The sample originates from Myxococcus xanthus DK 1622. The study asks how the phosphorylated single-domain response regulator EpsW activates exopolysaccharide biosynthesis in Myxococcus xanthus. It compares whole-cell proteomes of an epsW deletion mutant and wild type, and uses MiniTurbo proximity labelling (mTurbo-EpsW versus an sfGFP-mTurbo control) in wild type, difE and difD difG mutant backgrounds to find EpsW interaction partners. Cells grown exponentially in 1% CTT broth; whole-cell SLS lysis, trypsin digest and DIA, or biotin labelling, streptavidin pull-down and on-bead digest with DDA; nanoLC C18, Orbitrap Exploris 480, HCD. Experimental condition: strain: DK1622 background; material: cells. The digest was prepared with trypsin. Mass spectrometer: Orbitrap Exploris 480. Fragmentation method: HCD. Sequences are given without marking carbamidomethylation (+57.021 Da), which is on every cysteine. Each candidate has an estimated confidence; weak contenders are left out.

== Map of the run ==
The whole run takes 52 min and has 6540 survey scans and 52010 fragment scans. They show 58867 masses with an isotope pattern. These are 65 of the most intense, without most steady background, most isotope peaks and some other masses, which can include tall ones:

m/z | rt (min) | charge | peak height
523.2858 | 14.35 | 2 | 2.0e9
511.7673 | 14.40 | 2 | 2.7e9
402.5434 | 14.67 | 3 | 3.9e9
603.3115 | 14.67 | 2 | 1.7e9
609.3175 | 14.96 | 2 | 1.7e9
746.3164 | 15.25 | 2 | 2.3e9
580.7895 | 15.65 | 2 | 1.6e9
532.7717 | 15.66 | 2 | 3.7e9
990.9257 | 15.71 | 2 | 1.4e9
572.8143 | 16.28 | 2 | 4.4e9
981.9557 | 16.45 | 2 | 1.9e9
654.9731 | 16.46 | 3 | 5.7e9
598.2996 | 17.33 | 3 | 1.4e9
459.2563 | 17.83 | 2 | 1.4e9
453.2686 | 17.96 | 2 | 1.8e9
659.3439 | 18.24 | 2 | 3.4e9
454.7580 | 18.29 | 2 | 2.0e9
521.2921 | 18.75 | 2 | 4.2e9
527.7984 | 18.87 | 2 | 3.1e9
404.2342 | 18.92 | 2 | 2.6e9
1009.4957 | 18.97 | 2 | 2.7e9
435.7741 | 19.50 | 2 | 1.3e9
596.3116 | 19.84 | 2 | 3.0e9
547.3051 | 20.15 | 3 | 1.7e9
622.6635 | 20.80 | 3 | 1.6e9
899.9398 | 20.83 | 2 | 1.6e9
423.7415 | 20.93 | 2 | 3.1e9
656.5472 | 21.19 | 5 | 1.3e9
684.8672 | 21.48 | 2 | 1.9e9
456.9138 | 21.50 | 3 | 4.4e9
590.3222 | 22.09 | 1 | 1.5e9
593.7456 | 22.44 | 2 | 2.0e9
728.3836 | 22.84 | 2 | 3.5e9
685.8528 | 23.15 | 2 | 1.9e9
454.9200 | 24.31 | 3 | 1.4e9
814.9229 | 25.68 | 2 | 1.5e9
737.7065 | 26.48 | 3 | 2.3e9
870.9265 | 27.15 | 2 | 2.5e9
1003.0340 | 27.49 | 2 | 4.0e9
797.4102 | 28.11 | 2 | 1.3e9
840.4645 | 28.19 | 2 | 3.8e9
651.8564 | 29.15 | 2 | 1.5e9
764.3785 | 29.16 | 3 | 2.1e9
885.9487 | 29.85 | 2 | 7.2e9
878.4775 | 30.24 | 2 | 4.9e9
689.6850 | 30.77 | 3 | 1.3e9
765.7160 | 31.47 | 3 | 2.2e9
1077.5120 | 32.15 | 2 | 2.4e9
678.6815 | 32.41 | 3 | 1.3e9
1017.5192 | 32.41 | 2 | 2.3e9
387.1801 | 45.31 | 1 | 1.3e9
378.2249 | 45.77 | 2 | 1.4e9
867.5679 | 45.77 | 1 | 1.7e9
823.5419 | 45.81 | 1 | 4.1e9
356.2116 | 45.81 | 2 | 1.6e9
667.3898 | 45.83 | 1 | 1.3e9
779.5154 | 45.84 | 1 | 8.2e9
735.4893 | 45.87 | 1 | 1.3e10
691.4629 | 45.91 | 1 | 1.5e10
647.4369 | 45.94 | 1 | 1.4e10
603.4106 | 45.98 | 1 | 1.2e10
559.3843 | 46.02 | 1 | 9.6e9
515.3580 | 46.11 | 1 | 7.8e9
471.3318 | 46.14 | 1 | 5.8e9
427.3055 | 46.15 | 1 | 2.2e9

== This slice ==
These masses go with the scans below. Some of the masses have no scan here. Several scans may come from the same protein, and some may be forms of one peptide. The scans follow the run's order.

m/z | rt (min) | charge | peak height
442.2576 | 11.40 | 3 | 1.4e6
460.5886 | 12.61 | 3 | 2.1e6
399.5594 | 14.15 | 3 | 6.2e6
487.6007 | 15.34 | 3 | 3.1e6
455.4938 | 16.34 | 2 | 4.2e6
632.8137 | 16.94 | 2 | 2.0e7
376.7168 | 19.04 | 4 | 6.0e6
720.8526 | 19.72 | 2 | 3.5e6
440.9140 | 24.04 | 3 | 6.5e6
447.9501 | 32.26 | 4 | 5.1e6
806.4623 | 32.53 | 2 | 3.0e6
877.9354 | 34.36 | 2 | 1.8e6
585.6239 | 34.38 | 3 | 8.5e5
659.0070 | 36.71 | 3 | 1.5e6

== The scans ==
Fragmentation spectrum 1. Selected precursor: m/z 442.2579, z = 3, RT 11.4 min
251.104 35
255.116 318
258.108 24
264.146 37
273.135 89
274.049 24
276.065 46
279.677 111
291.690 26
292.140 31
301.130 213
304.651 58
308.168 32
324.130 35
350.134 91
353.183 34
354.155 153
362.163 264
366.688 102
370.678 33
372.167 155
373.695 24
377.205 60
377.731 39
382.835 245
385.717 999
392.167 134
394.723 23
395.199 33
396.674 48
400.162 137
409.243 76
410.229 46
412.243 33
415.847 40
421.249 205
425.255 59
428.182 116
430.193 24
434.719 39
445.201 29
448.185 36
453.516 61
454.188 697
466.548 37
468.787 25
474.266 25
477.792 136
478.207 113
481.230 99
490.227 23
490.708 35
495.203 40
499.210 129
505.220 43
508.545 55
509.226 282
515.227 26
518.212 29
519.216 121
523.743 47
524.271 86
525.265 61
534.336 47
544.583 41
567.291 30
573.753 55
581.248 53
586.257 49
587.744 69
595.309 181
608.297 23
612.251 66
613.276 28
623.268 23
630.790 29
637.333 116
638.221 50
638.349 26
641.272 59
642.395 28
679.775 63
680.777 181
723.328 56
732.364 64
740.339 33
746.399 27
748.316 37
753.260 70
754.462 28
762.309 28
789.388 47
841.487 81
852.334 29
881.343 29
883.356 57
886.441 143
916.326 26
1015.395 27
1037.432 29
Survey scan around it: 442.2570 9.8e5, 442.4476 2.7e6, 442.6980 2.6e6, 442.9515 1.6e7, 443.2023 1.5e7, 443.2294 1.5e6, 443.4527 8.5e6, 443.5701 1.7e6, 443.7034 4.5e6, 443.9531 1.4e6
First choice: EQILSTAHAVKK
Match confidence: fairly confident
Could also be: none in contention
Assignments:
* 258.11 = b(2)
* 291.69 = y(5)++
* 353.18 = b(3)-H2O
* 377.73 = y(7)++
* 412.24 = y(8)-H2O++
* 421.25 = y(8)++
* 468.79 = y(9)-H2O++
* 477.79 = y(9)++
* 534.34 = y(10)++
* 754.46 = y(7)
* 841.49 = y(8)

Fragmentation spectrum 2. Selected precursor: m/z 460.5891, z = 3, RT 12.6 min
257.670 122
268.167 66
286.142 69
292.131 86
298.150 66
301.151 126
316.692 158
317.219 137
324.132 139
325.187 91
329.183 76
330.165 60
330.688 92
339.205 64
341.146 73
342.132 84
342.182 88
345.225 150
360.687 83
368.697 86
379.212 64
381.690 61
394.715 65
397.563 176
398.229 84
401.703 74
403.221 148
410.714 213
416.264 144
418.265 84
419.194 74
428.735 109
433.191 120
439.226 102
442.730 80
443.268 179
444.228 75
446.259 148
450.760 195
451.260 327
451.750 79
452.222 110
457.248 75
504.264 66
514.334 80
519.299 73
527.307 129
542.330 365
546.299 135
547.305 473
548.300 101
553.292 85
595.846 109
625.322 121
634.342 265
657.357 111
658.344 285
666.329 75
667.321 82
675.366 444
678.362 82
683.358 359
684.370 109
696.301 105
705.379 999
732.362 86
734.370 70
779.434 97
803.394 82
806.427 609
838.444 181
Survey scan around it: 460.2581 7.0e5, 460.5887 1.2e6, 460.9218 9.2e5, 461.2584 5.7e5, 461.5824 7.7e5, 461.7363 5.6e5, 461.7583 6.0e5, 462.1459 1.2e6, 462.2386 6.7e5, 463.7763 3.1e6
First choice: LKSNVYQTEVAK
Match confidence: confident
Could also be: none in contention
Assignments:
* 301.15 = int. SNV
* 317.22 = y(3)
* 329.18 = y(6)-H2O++
* 330.17 = int. TEV
* 410.71 = y(7)-H2O++
* 443.27 = b(4)
* 446.26 = y(4)
* 514.33 = a(5)
* 542.33 = b(5)
* 547.31 = y(5)
* 625.32 = y(11)-NH3++
* 657.36 = y(6)-H2O
* 658.34 = y(6)-NH3
* 675.37 = y(6)
* 838.44 = y(7)

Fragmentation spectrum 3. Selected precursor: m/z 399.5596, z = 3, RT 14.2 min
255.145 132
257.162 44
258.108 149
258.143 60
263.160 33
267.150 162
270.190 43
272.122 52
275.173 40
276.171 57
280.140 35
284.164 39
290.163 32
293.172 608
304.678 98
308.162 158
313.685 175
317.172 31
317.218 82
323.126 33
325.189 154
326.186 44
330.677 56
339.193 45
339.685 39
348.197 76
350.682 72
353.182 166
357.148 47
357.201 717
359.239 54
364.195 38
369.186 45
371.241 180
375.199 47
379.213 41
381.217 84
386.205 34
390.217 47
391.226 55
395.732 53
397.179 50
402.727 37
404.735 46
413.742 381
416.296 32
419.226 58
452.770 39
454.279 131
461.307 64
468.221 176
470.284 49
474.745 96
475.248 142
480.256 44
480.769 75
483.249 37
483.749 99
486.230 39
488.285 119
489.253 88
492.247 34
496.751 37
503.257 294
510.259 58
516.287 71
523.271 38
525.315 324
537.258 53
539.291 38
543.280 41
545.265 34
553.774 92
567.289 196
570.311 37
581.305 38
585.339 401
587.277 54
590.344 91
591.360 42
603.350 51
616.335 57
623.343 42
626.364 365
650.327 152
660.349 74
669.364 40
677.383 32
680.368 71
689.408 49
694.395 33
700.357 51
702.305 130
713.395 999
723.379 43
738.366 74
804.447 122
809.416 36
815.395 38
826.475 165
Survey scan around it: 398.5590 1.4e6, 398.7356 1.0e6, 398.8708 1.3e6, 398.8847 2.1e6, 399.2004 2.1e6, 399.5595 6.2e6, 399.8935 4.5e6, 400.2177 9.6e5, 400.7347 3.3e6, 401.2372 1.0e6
Relative to scan 1, this peptide measures about 128.09 Da lighter. Recurring here: that scan's b(2). Moved by the same mass, divided by the ion's charge: that scan's y(7) to 626.36 (y(6) here), y(7)++ to 313.69 (y(6)++ here), y(8) to 713.40 (y(7) here), y(8)++ to 357.20 (y(7)++ here), y(9)++ to 413.74 (y(8)++ here).
First choice: EQILSTAHAVK
Match confidence: confident
Could also be: none in contention
Assignments:
* 258.11 = b(2)
* 263.16 = y(5)++
* 280.14 = int. AHA
* 304.68 = y(6)-H2O++
* 313.69 = y(6)++
* 317.22 = y(3)
* 348.20 = y(7)-H2O++
* 353.18 = b(3)-H2O
* 357.20 = y(7)++
* 404.74 = y(8)-H2O++
* 413.74 = y(8)++
* 454.28 = y(4)
* 470.28 = y(9)++
* 525.32 = y(5)
* 626.36 = y(6)
* 713.40 = y(7)
* 826.48 = y(8)

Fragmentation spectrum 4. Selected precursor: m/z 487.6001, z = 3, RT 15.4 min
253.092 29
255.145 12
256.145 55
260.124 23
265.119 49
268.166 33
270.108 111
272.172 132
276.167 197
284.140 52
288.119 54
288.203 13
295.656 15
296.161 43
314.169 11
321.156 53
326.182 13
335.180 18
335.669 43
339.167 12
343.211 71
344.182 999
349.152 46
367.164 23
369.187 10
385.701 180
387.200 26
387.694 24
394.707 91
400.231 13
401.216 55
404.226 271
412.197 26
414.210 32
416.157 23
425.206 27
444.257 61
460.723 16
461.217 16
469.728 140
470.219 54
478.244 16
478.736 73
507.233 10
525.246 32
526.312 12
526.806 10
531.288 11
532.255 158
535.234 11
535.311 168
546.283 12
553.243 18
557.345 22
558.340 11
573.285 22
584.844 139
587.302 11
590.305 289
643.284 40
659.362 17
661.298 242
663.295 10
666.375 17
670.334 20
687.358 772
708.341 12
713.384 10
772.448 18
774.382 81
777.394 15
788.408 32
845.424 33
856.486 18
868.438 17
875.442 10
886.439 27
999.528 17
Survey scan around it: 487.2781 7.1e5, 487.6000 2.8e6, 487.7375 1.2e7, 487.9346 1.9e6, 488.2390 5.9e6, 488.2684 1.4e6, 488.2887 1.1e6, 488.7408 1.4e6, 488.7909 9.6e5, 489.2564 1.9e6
First choice: EYVGRPTTLTPAR
Match confidence: fairly confident
Could also be: none in contention
Assignments:
* 265.12 = a(2)
* 326.18 = y(3)-NH3
* 343.21 = y(3)
* 444.26 = y(4)
* 526.31 = y(10)-H2O++
* 535.31 = y(10)++
* 557.35 = y(5)
* 584.84 = y(11)++
* 587.30 = b(5)-H2O
* 666.38 = y(12)++
* 856.49 = y(8)
* 886.44 = b(8)-H2O
* 999.53 = b(9)-H2O

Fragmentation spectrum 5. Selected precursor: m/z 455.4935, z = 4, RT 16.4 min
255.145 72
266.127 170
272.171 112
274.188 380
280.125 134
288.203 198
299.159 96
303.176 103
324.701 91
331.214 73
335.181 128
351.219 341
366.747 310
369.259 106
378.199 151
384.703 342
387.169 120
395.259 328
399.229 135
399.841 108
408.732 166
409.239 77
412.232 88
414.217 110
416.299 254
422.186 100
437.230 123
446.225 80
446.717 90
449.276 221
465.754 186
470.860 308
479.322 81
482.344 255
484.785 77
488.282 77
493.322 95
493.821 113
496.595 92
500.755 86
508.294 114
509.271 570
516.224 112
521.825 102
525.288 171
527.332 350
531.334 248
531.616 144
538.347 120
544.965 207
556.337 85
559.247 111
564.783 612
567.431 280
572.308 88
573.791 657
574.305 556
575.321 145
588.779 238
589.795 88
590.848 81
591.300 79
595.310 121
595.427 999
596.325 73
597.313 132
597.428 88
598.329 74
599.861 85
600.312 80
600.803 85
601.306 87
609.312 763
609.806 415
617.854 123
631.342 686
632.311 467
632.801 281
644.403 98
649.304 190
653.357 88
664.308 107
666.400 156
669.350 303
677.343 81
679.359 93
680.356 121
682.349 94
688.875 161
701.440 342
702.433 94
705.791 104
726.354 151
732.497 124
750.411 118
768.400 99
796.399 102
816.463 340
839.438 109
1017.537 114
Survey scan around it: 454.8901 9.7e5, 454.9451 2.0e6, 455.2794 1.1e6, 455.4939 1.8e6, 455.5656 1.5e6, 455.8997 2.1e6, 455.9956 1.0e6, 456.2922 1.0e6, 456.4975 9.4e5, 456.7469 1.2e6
First choice: DATRPQTPIIEHADVR
Match confidence: tentative
Could also be: none in contention
Assignments:
* 274.19 = y(2)
* 299.16 = y(5)++
* 525.29 = y(9)++
* 544.97 = y(14)+++
* 597.31 = y(5)
* 680.36 = b(12)++
* 726.35 = y(6)
* 839.44 = y(7)
Further peaks fit a co-eluting peptide: RVILLHGPVGSSK (3+), giving b(3) 369.26, y(4) 378.20, b(4) 482.34, b(5) 595.43, y(7) 631.34, y(8) 768.40

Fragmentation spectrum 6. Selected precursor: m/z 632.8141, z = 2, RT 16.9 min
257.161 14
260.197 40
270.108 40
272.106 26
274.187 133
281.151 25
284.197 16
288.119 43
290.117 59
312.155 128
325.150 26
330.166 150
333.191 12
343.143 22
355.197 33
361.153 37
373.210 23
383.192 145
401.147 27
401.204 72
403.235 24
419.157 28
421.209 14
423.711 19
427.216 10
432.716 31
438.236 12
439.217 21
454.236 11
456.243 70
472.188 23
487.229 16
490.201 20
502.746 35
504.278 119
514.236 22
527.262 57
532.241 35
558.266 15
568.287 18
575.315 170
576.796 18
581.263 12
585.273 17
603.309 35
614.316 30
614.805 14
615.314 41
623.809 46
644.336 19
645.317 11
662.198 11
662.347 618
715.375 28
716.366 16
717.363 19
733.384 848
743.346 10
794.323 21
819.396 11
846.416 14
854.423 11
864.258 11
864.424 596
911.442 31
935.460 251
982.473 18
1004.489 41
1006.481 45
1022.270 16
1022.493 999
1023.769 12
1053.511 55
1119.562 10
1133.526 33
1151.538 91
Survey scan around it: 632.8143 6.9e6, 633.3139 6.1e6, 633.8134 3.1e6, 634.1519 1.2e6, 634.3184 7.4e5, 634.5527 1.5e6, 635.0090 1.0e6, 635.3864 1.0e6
First choice: LESAMASATEVR
Match confidence: confident
Could also be: none in contention
Assignments:
* 257.16 = y(2)-NH3
* 270.11 = int. ESA-H2O
* 272.11 = int. SAM-H2O
* 274.19 = y(2)
* 288.12 = int. ESA
* 290.12 = int. SAM
* 312.16 = b(3)-H2O
* 330.17 = b(3)
* 361.15 = int. SAMA
* 373.21 = a(4)
* 383.19 = b(4)-H2O
* 401.20 = b(4)
* 419.16 = int. ESAM
* 423.71 = y(8)-H2O++
* 432.72 = y(8)++
* 502.75 = y(10)-H2O++
* 504.28 = y(4)
* 514.24 = b(5)-H2O
* 532.24 = b(5)
* 575.32 = y(5)
* 585.27 = b(6)-H2O
* 623.81 = precursor-H2O++
* 644.34 = y(6)-H2O
* 645.32 = y(6)-NH3
* 662.35 = y(6)
* 715.38 = y(7)-H2O
* 733.38 = y(7)
* 743.35 = b(8)-H2O
* 846.42 = y(8)-H2O
* 864.42 = y(8)
* 935.46 = y(9)
* 1004.49 = y(10)-H2O
* 1022.49 = y(10)
* 1133.53 = y(11)-H2O
* 1151.54 = y(11)
Further peaks fit a co-eluting peptide: LVAAGHNPMDIK (2+), giving y(2) 260.20, b(3) 284.20, y(6) 717.36, y(7) 854.42, y(8) 911.44, y(9) 982.47, b(10) 1006.48, y(10) 1053.51, b(11) 1119.56

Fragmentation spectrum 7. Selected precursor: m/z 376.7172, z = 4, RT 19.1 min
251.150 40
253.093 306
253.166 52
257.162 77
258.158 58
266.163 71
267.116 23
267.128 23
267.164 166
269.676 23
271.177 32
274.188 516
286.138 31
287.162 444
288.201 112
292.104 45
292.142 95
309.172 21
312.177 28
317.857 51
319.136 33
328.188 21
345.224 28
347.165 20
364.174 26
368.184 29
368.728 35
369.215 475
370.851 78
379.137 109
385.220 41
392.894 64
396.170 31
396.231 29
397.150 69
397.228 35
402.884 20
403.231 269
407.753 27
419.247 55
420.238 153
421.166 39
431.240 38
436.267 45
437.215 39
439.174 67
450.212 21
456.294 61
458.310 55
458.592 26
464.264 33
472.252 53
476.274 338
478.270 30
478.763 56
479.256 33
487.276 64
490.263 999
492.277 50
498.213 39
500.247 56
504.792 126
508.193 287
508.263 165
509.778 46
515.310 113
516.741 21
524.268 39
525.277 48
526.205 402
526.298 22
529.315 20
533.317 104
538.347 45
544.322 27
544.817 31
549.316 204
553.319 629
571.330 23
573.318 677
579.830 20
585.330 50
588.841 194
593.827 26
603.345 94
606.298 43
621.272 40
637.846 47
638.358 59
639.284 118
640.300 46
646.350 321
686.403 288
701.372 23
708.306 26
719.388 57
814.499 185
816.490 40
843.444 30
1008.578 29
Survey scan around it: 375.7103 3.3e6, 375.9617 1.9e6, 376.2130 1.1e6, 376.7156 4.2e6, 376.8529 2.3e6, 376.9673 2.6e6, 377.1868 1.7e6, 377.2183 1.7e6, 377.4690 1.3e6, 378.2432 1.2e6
First choice: LVDAPGHKLPGMLR
Match confidence: confident
Could also be: none in contention
Assignments:
* 271.18 = y(2)-NH3
* 286.14 = int. VDA
* 287.16 = y(5)++
* 288.20 = y(2)
* 292.14 = int. PGH
* 317.86 = y(8)+++
* 328.19 = b(3)
* 369.22 = y(10)+++
* 392.89 = y(11)+++
* 407.75 = y(7)++
* 419.25 = y(3)
* 420.24 = int. PGHK
* 431.24 = y(12)+++
* 436.27 = int. GHKL
* 464.26 = y(13)+++
* 478.27 = b(5)-H2O
* 504.79 = y(9)++
* 533.32 = int. PGHKL
* 553.32 = y(10)++
* 573.32 = y(5)
* 588.84 = y(11)++
* 646.35 = y(12)++
* 686.40 = y(6)
* 814.50 = y(7)
* 1008.58 = y(9)
Further peaks fit a co-eluting peptide: HDWSLSEVR (3+), giving b(2) 253.09, y(2) 274.19, y(3) 403.23, b(3) 439.17, y(4) 490.26, b(4) 526.21, y(5) 603.35

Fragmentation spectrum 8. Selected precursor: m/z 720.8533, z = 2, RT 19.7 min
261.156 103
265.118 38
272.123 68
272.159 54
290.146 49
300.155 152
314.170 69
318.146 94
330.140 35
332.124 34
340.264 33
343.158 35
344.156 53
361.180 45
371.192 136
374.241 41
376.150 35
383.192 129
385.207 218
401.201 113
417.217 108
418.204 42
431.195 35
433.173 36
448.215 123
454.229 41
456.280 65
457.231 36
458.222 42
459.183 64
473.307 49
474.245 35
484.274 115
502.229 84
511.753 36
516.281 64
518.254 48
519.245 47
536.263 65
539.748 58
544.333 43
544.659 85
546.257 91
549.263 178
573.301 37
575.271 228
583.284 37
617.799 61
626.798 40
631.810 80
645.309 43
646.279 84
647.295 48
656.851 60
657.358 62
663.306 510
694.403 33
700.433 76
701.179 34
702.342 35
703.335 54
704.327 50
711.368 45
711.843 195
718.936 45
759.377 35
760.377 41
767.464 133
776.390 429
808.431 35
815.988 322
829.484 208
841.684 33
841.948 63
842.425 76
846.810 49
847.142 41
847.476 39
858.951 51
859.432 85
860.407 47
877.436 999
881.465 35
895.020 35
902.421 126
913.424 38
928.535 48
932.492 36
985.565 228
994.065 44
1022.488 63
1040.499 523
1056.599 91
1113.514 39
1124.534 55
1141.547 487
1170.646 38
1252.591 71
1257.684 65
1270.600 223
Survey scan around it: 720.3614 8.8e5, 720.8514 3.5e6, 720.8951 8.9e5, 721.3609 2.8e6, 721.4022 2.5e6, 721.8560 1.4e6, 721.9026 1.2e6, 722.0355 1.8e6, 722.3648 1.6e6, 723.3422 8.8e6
First choice: GIETYTLNTSADR
Match confidence: confident
Could also be: none in contention
Assignments:
* 265.12 = int. TY
* 272.16 = a(3)
* 290.15 = y(2)
* 300.16 = b(3)
* 344.16 = y(3)-NH3
* 361.18 = y(3)
* 383.19 = b(4)-H2O
* 401.20 = b(4)
* 448.22 = y(4)
* 511.75 = y(9)-H2O++
* 546.26 = b(5)-H2O
* 549.26 = y(5)
* 626.80 = y(11)-H2O++
* 646.28 = y(6)-NH3
* 663.31 = y(6)
* 711.84 = precursor-H2O++
* 776.39 = y(7)
* 859.43 = y(8)-H2O
* 860.41 = y(8)-NH3
* 877.44 = y(8)
* 1022.49 = y(9)-H2O
* 1040.50 = y(9)
* 1141.55 = y(10)
* 1252.59 = y(11)-H2O
* 1270.60 = y(11)
Further peaks fit a co-eluting peptide: IASNAGVEGAVVINK (2+), giving y(2) 261.16, y(3) 374.24, y(4) 473.31, y(7) 700.43, y(8) 829.48, y(10) 985.57, y(11) 1056.60, y(12) 1170.65, y(13) 1257.68

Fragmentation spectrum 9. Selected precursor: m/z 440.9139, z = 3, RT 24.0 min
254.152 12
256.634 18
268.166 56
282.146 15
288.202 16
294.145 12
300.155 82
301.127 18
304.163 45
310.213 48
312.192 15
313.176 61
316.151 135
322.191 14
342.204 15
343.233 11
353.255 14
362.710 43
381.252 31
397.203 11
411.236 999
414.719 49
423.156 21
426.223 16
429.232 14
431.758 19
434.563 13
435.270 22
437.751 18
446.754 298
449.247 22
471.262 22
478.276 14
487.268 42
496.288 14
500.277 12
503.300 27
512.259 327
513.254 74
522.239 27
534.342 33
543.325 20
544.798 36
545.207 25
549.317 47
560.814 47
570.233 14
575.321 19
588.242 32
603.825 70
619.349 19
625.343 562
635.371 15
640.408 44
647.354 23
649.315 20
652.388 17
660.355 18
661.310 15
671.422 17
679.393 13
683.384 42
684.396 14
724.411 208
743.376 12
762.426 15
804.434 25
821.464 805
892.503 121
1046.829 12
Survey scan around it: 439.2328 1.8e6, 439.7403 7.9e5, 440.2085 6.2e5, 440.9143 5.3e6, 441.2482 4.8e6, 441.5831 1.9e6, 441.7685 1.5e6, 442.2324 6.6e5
First choice: SLDLAPVIAHER
Match confidence: confident
Could also be: none in contention
Assignments:
* 256.63 = y(4)++
* 268.17 = int. APV
* 300.16 = int. DLA
* 304.16 = y(2)
* 310.21 = int. PVI
* 313.18 = y(5)++
* 316.15 = b(3)
* 322.19 = int. IAH
* 342.20 = int. LDL
* 362.71 = y(6)++
* 381.25 = int. LAPV
* 411.24 = y(7)++
* 429.23 = b(4)
* 437.75 = y(8)-H2O++
* 446.75 = y(8)++
* 500.28 = b(5)
* 503.30 = y(9)++
* 512.26 = y(4)
* 560.81 = y(10)++
* 625.34 = y(5)
* 647.35 = int. PVIAHE
* 724.41 = y(6)
* 804.43 = y(7)-NH3
* 821.46 = y(7)
* 892.50 = y(8)

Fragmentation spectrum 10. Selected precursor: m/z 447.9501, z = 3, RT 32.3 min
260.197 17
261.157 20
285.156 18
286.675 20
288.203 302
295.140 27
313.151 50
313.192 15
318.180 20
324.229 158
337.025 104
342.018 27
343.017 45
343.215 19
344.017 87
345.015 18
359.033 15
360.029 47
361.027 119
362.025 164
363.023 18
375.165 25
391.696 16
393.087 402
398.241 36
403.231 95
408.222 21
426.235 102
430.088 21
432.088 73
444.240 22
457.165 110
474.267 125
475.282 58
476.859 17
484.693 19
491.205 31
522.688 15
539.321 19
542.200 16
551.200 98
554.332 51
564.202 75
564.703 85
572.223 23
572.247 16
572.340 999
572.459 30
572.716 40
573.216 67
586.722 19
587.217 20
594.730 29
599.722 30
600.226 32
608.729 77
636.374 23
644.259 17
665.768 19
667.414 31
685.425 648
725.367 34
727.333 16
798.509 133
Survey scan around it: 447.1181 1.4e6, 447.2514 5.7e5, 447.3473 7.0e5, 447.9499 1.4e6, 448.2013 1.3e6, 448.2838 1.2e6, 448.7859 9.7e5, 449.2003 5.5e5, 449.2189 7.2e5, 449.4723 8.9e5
First choice: not identified

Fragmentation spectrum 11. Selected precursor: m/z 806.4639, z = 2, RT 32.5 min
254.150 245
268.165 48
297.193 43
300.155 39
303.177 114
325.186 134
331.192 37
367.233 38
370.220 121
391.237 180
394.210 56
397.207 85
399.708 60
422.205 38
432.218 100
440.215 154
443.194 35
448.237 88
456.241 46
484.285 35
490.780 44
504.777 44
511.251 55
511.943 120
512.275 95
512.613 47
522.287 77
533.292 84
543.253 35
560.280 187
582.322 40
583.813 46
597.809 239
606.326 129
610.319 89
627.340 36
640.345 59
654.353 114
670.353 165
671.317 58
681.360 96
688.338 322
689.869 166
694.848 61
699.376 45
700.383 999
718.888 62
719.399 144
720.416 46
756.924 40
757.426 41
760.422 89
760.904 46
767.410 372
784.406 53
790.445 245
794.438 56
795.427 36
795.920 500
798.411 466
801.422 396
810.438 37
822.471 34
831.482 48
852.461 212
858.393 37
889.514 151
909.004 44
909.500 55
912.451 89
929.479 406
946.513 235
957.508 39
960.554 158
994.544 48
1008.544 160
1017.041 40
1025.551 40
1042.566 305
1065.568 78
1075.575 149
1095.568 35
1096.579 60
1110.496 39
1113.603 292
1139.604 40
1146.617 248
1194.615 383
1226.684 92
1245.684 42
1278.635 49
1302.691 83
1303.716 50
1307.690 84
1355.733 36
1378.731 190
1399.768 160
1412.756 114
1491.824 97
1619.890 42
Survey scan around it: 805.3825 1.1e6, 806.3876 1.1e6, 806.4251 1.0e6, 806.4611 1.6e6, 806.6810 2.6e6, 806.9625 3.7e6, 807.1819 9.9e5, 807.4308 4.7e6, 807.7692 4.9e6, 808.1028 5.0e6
First choice: VLPGVADAVAISQPFK
Match confidence: fairly confident
Could also be: none in contention
Assignments:
* 254.15 = int. PGV
* 268.17 = int. LPG
* 325.19 = int. PGVA
* 367.23 = b(4)
* 391.24 = y(3)
* 440.22 = int. PGVAD
* 511.25 = int. PGVADA
* 606.33 = y(5)
* 700.38 = y(14)++
* 756.92 = y(15)++
* 757.43 = y(15)++ isotope
* 790.45 = y(7)
* 822.47 = b(9)
* 889.51 = y(8)
* 960.55 = y(9)
* 1075.58 = y(10)
* 1146.62 = y(11)
* 1245.68 = y(12)
* 1399.77 = y(14)
Further peaks fit a co-eluting peptide: VRLDADQPLGELALQLQQEQR (3+), giving y(2) 303.18, y(3) 432.22, b(4) 484.29, y(4) 560.28, b(6) 670.35, y(5) 688.34, b(7) 798.41, y(6) 801.42, y(7) 929.48, b(9) 1008.54, y(8) 1042.57, b(10) 1065.57, y(9) 1113.60, b(11) 1194.62, y(10) 1226.68, b(12) 1307.69, y(11) 1355.73, b(13) 1378.73, y(12) 1412.76, b(14) 1491.82

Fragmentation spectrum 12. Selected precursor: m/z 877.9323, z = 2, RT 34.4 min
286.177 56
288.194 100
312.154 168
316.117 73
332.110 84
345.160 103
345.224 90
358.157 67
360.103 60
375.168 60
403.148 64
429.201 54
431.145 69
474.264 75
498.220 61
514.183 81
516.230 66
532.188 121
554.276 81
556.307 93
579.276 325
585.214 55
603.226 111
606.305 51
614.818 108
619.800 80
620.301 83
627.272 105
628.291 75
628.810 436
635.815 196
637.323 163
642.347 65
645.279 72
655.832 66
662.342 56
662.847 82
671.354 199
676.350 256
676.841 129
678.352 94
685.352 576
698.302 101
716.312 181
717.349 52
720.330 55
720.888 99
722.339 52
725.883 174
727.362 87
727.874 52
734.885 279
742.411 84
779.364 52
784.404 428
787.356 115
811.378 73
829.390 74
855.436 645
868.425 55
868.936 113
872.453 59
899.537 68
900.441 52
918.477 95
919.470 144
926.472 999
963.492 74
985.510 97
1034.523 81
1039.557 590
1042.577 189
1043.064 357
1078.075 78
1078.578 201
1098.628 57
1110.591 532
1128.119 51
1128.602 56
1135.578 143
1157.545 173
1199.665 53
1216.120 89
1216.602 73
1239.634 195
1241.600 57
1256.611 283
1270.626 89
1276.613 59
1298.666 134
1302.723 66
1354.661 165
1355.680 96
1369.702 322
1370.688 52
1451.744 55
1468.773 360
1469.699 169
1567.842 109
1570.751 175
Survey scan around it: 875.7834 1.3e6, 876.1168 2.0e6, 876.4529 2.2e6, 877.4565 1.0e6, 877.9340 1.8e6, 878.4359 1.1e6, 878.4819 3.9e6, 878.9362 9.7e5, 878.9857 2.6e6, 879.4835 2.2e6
First choice: IATDDEALAAFYEVAR
Match confidence: confident
Could also be: none in contention
Assignments:
* 286.18 = b(3)
* 332.11 = int. TDD
* 345.22 = y(3)
* 360.10 = int. DDE
* 403.15 = int. ATDD
* 429.20 = int. DEAL
* 474.26 = y(4)
* 498.22 = b(5)-H2O
* 516.23 = b(5)
* 620.30 = y(5)-NH3
* 627.27 = b(6)-H2O
* 637.32 = y(5)
* 645.28 = b(6)
* 698.30 = b(7)-H2O
* 716.31 = b(7)
* 784.40 = y(6)
* 811.38 = b(8)-H2O
* 829.39 = b(8)
* 855.44 = y(7)
* 868.94 = precursor-H2O++
* 900.44 = b(9)
* 926.47 = y(8)
* 1039.56 = y(9)
* 1110.59 = y(10)
* 1239.63 = y(11)
* 1354.66 = y(12)
* 1469.70 = y(13)
* 1570.75 = y(14)
Further peaks fit a co-eluting peptide: VKEAQSVNEGDVLVVLG (2+), giving y(3) 288.19, b(5) 556.31, b(7) 742.41, b(11) 1157.55, b(12) 1256.61, b(13) 1369.70, b(15) 1567.84

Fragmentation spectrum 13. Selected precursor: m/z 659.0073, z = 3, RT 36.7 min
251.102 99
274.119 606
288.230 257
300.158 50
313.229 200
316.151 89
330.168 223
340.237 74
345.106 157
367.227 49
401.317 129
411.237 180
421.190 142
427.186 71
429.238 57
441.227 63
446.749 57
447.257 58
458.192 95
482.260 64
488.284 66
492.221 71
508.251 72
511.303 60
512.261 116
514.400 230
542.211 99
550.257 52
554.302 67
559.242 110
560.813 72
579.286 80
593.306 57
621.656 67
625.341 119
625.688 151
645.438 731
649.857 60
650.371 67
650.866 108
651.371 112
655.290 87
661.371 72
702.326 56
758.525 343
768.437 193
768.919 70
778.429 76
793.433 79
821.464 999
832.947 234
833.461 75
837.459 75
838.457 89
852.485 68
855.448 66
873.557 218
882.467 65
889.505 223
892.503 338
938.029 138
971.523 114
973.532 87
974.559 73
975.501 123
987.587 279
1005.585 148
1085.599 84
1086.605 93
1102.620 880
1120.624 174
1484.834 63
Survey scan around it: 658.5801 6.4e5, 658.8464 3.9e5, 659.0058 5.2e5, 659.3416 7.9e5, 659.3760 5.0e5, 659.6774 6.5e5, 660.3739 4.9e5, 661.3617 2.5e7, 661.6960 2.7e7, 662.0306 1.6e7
Relative to scan 9, the neutral mass is about 654.28 Da heavier. The peaks in common include scan 9's y(4), y(5), y(7), y(7)++, y(8), y(8)++ and y(10)++.
First choice: SWFAYSLDLAPVIAHER
Match confidence: confident
Could also be: none in contention
Assignments:
* 251.10 = int. YS
* 274.12 = b(2)
* 300.16 = int. DLA
* 316.15 = int. SLD
* 411.24 = y(7)++
* 421.19 = b(3)
* 429.24 = int. SLDL
* 441.23 = y(3)
* 446.75 = y(8)++
* 492.22 = b(4)
* 512.26 = y(4)
* 560.81 = y(10)++
* 625.34 = y(5)
* 655.29 = b(5)
* 768.92 = y(14)-H2O++
* 821.46 = y(7)
* 892.50 = y(8)
* 987.59 = y(9)-H2O
* 1005.59 = y(9)
* 1102.62 = y(10)-H2O
* 1120.62 = y(10)

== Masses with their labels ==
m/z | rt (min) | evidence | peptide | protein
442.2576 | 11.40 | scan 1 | EQILSTAHAVKK | aroF
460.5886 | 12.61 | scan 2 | LKSNVYQTEVAK | N-acetylmuramoyl-L-alanine amidase (Q1D5K7)
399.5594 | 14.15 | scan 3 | EQILSTAHAVK | aroF
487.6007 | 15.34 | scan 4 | EYVGRPTTLTPAR | trpB
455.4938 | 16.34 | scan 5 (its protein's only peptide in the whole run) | DATRPQTPIIEHADVR (uncertain) | Acyl-CoA dehydrogenase family protein (Q1DE63), if the peptide is right (rests on one peptide)
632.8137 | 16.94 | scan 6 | LESAMASATEVR | Gamma-glutamylcyclotransferase (Q1D0J1)
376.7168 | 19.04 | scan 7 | LVDAPGHKLPGMLR | Gamma-glutamylcyclotransferase (Q1D0J1)
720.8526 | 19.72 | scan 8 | GIETYTLNTSADR | N-acetylmuramoyl-L-alanine amidase (Q1D5K7)
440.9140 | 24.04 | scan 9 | SLDLAPVIAHER | Gamma-glutamylcyclotransferase (Q1D0J1)
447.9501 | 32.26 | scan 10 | unknown | -
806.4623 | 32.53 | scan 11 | VLPGVADAVAISQPFK | aroF
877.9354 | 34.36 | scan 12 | IATDDEALAAFYEVAR | trpB
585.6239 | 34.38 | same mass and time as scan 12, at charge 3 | IATDDEALAAFYEVAR | trpB
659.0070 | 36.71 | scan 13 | SWFAYSLDLAPVIAHER | Gamma-glutamylcyclotransferase (Q1D0J1)

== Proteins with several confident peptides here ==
- Scans 1, 3 and 11: 3 peptides of Phospho-2-dehydro-3-deoxyheptonate aldolase (aroF, Q1CZH7). These scans cover residues 55-70 and 108-119 of its 341 residues.
- Scans 2 and 8: 2 peptides of N-acetylmuramoyl-L-alanine amidase (MXAN_3886, Q1D5K7). These scans cover residues 461-473 and 568-579 of its 599 residues.
- Scans 4 and 12: 2 peptides of Tryptophan synthase beta chain (trpB, Q1CZH3). These scans cover residues 52-64 and 328-343 of its 401 residues.
- Scans 6, 7, 9 and 13: 4 peptides of Gamma-glutamylcyclotransferase (MXAN_5694, Q1D0J1). These scans cover residues 29-45, 84-97 and 110-121 of its 204 residues.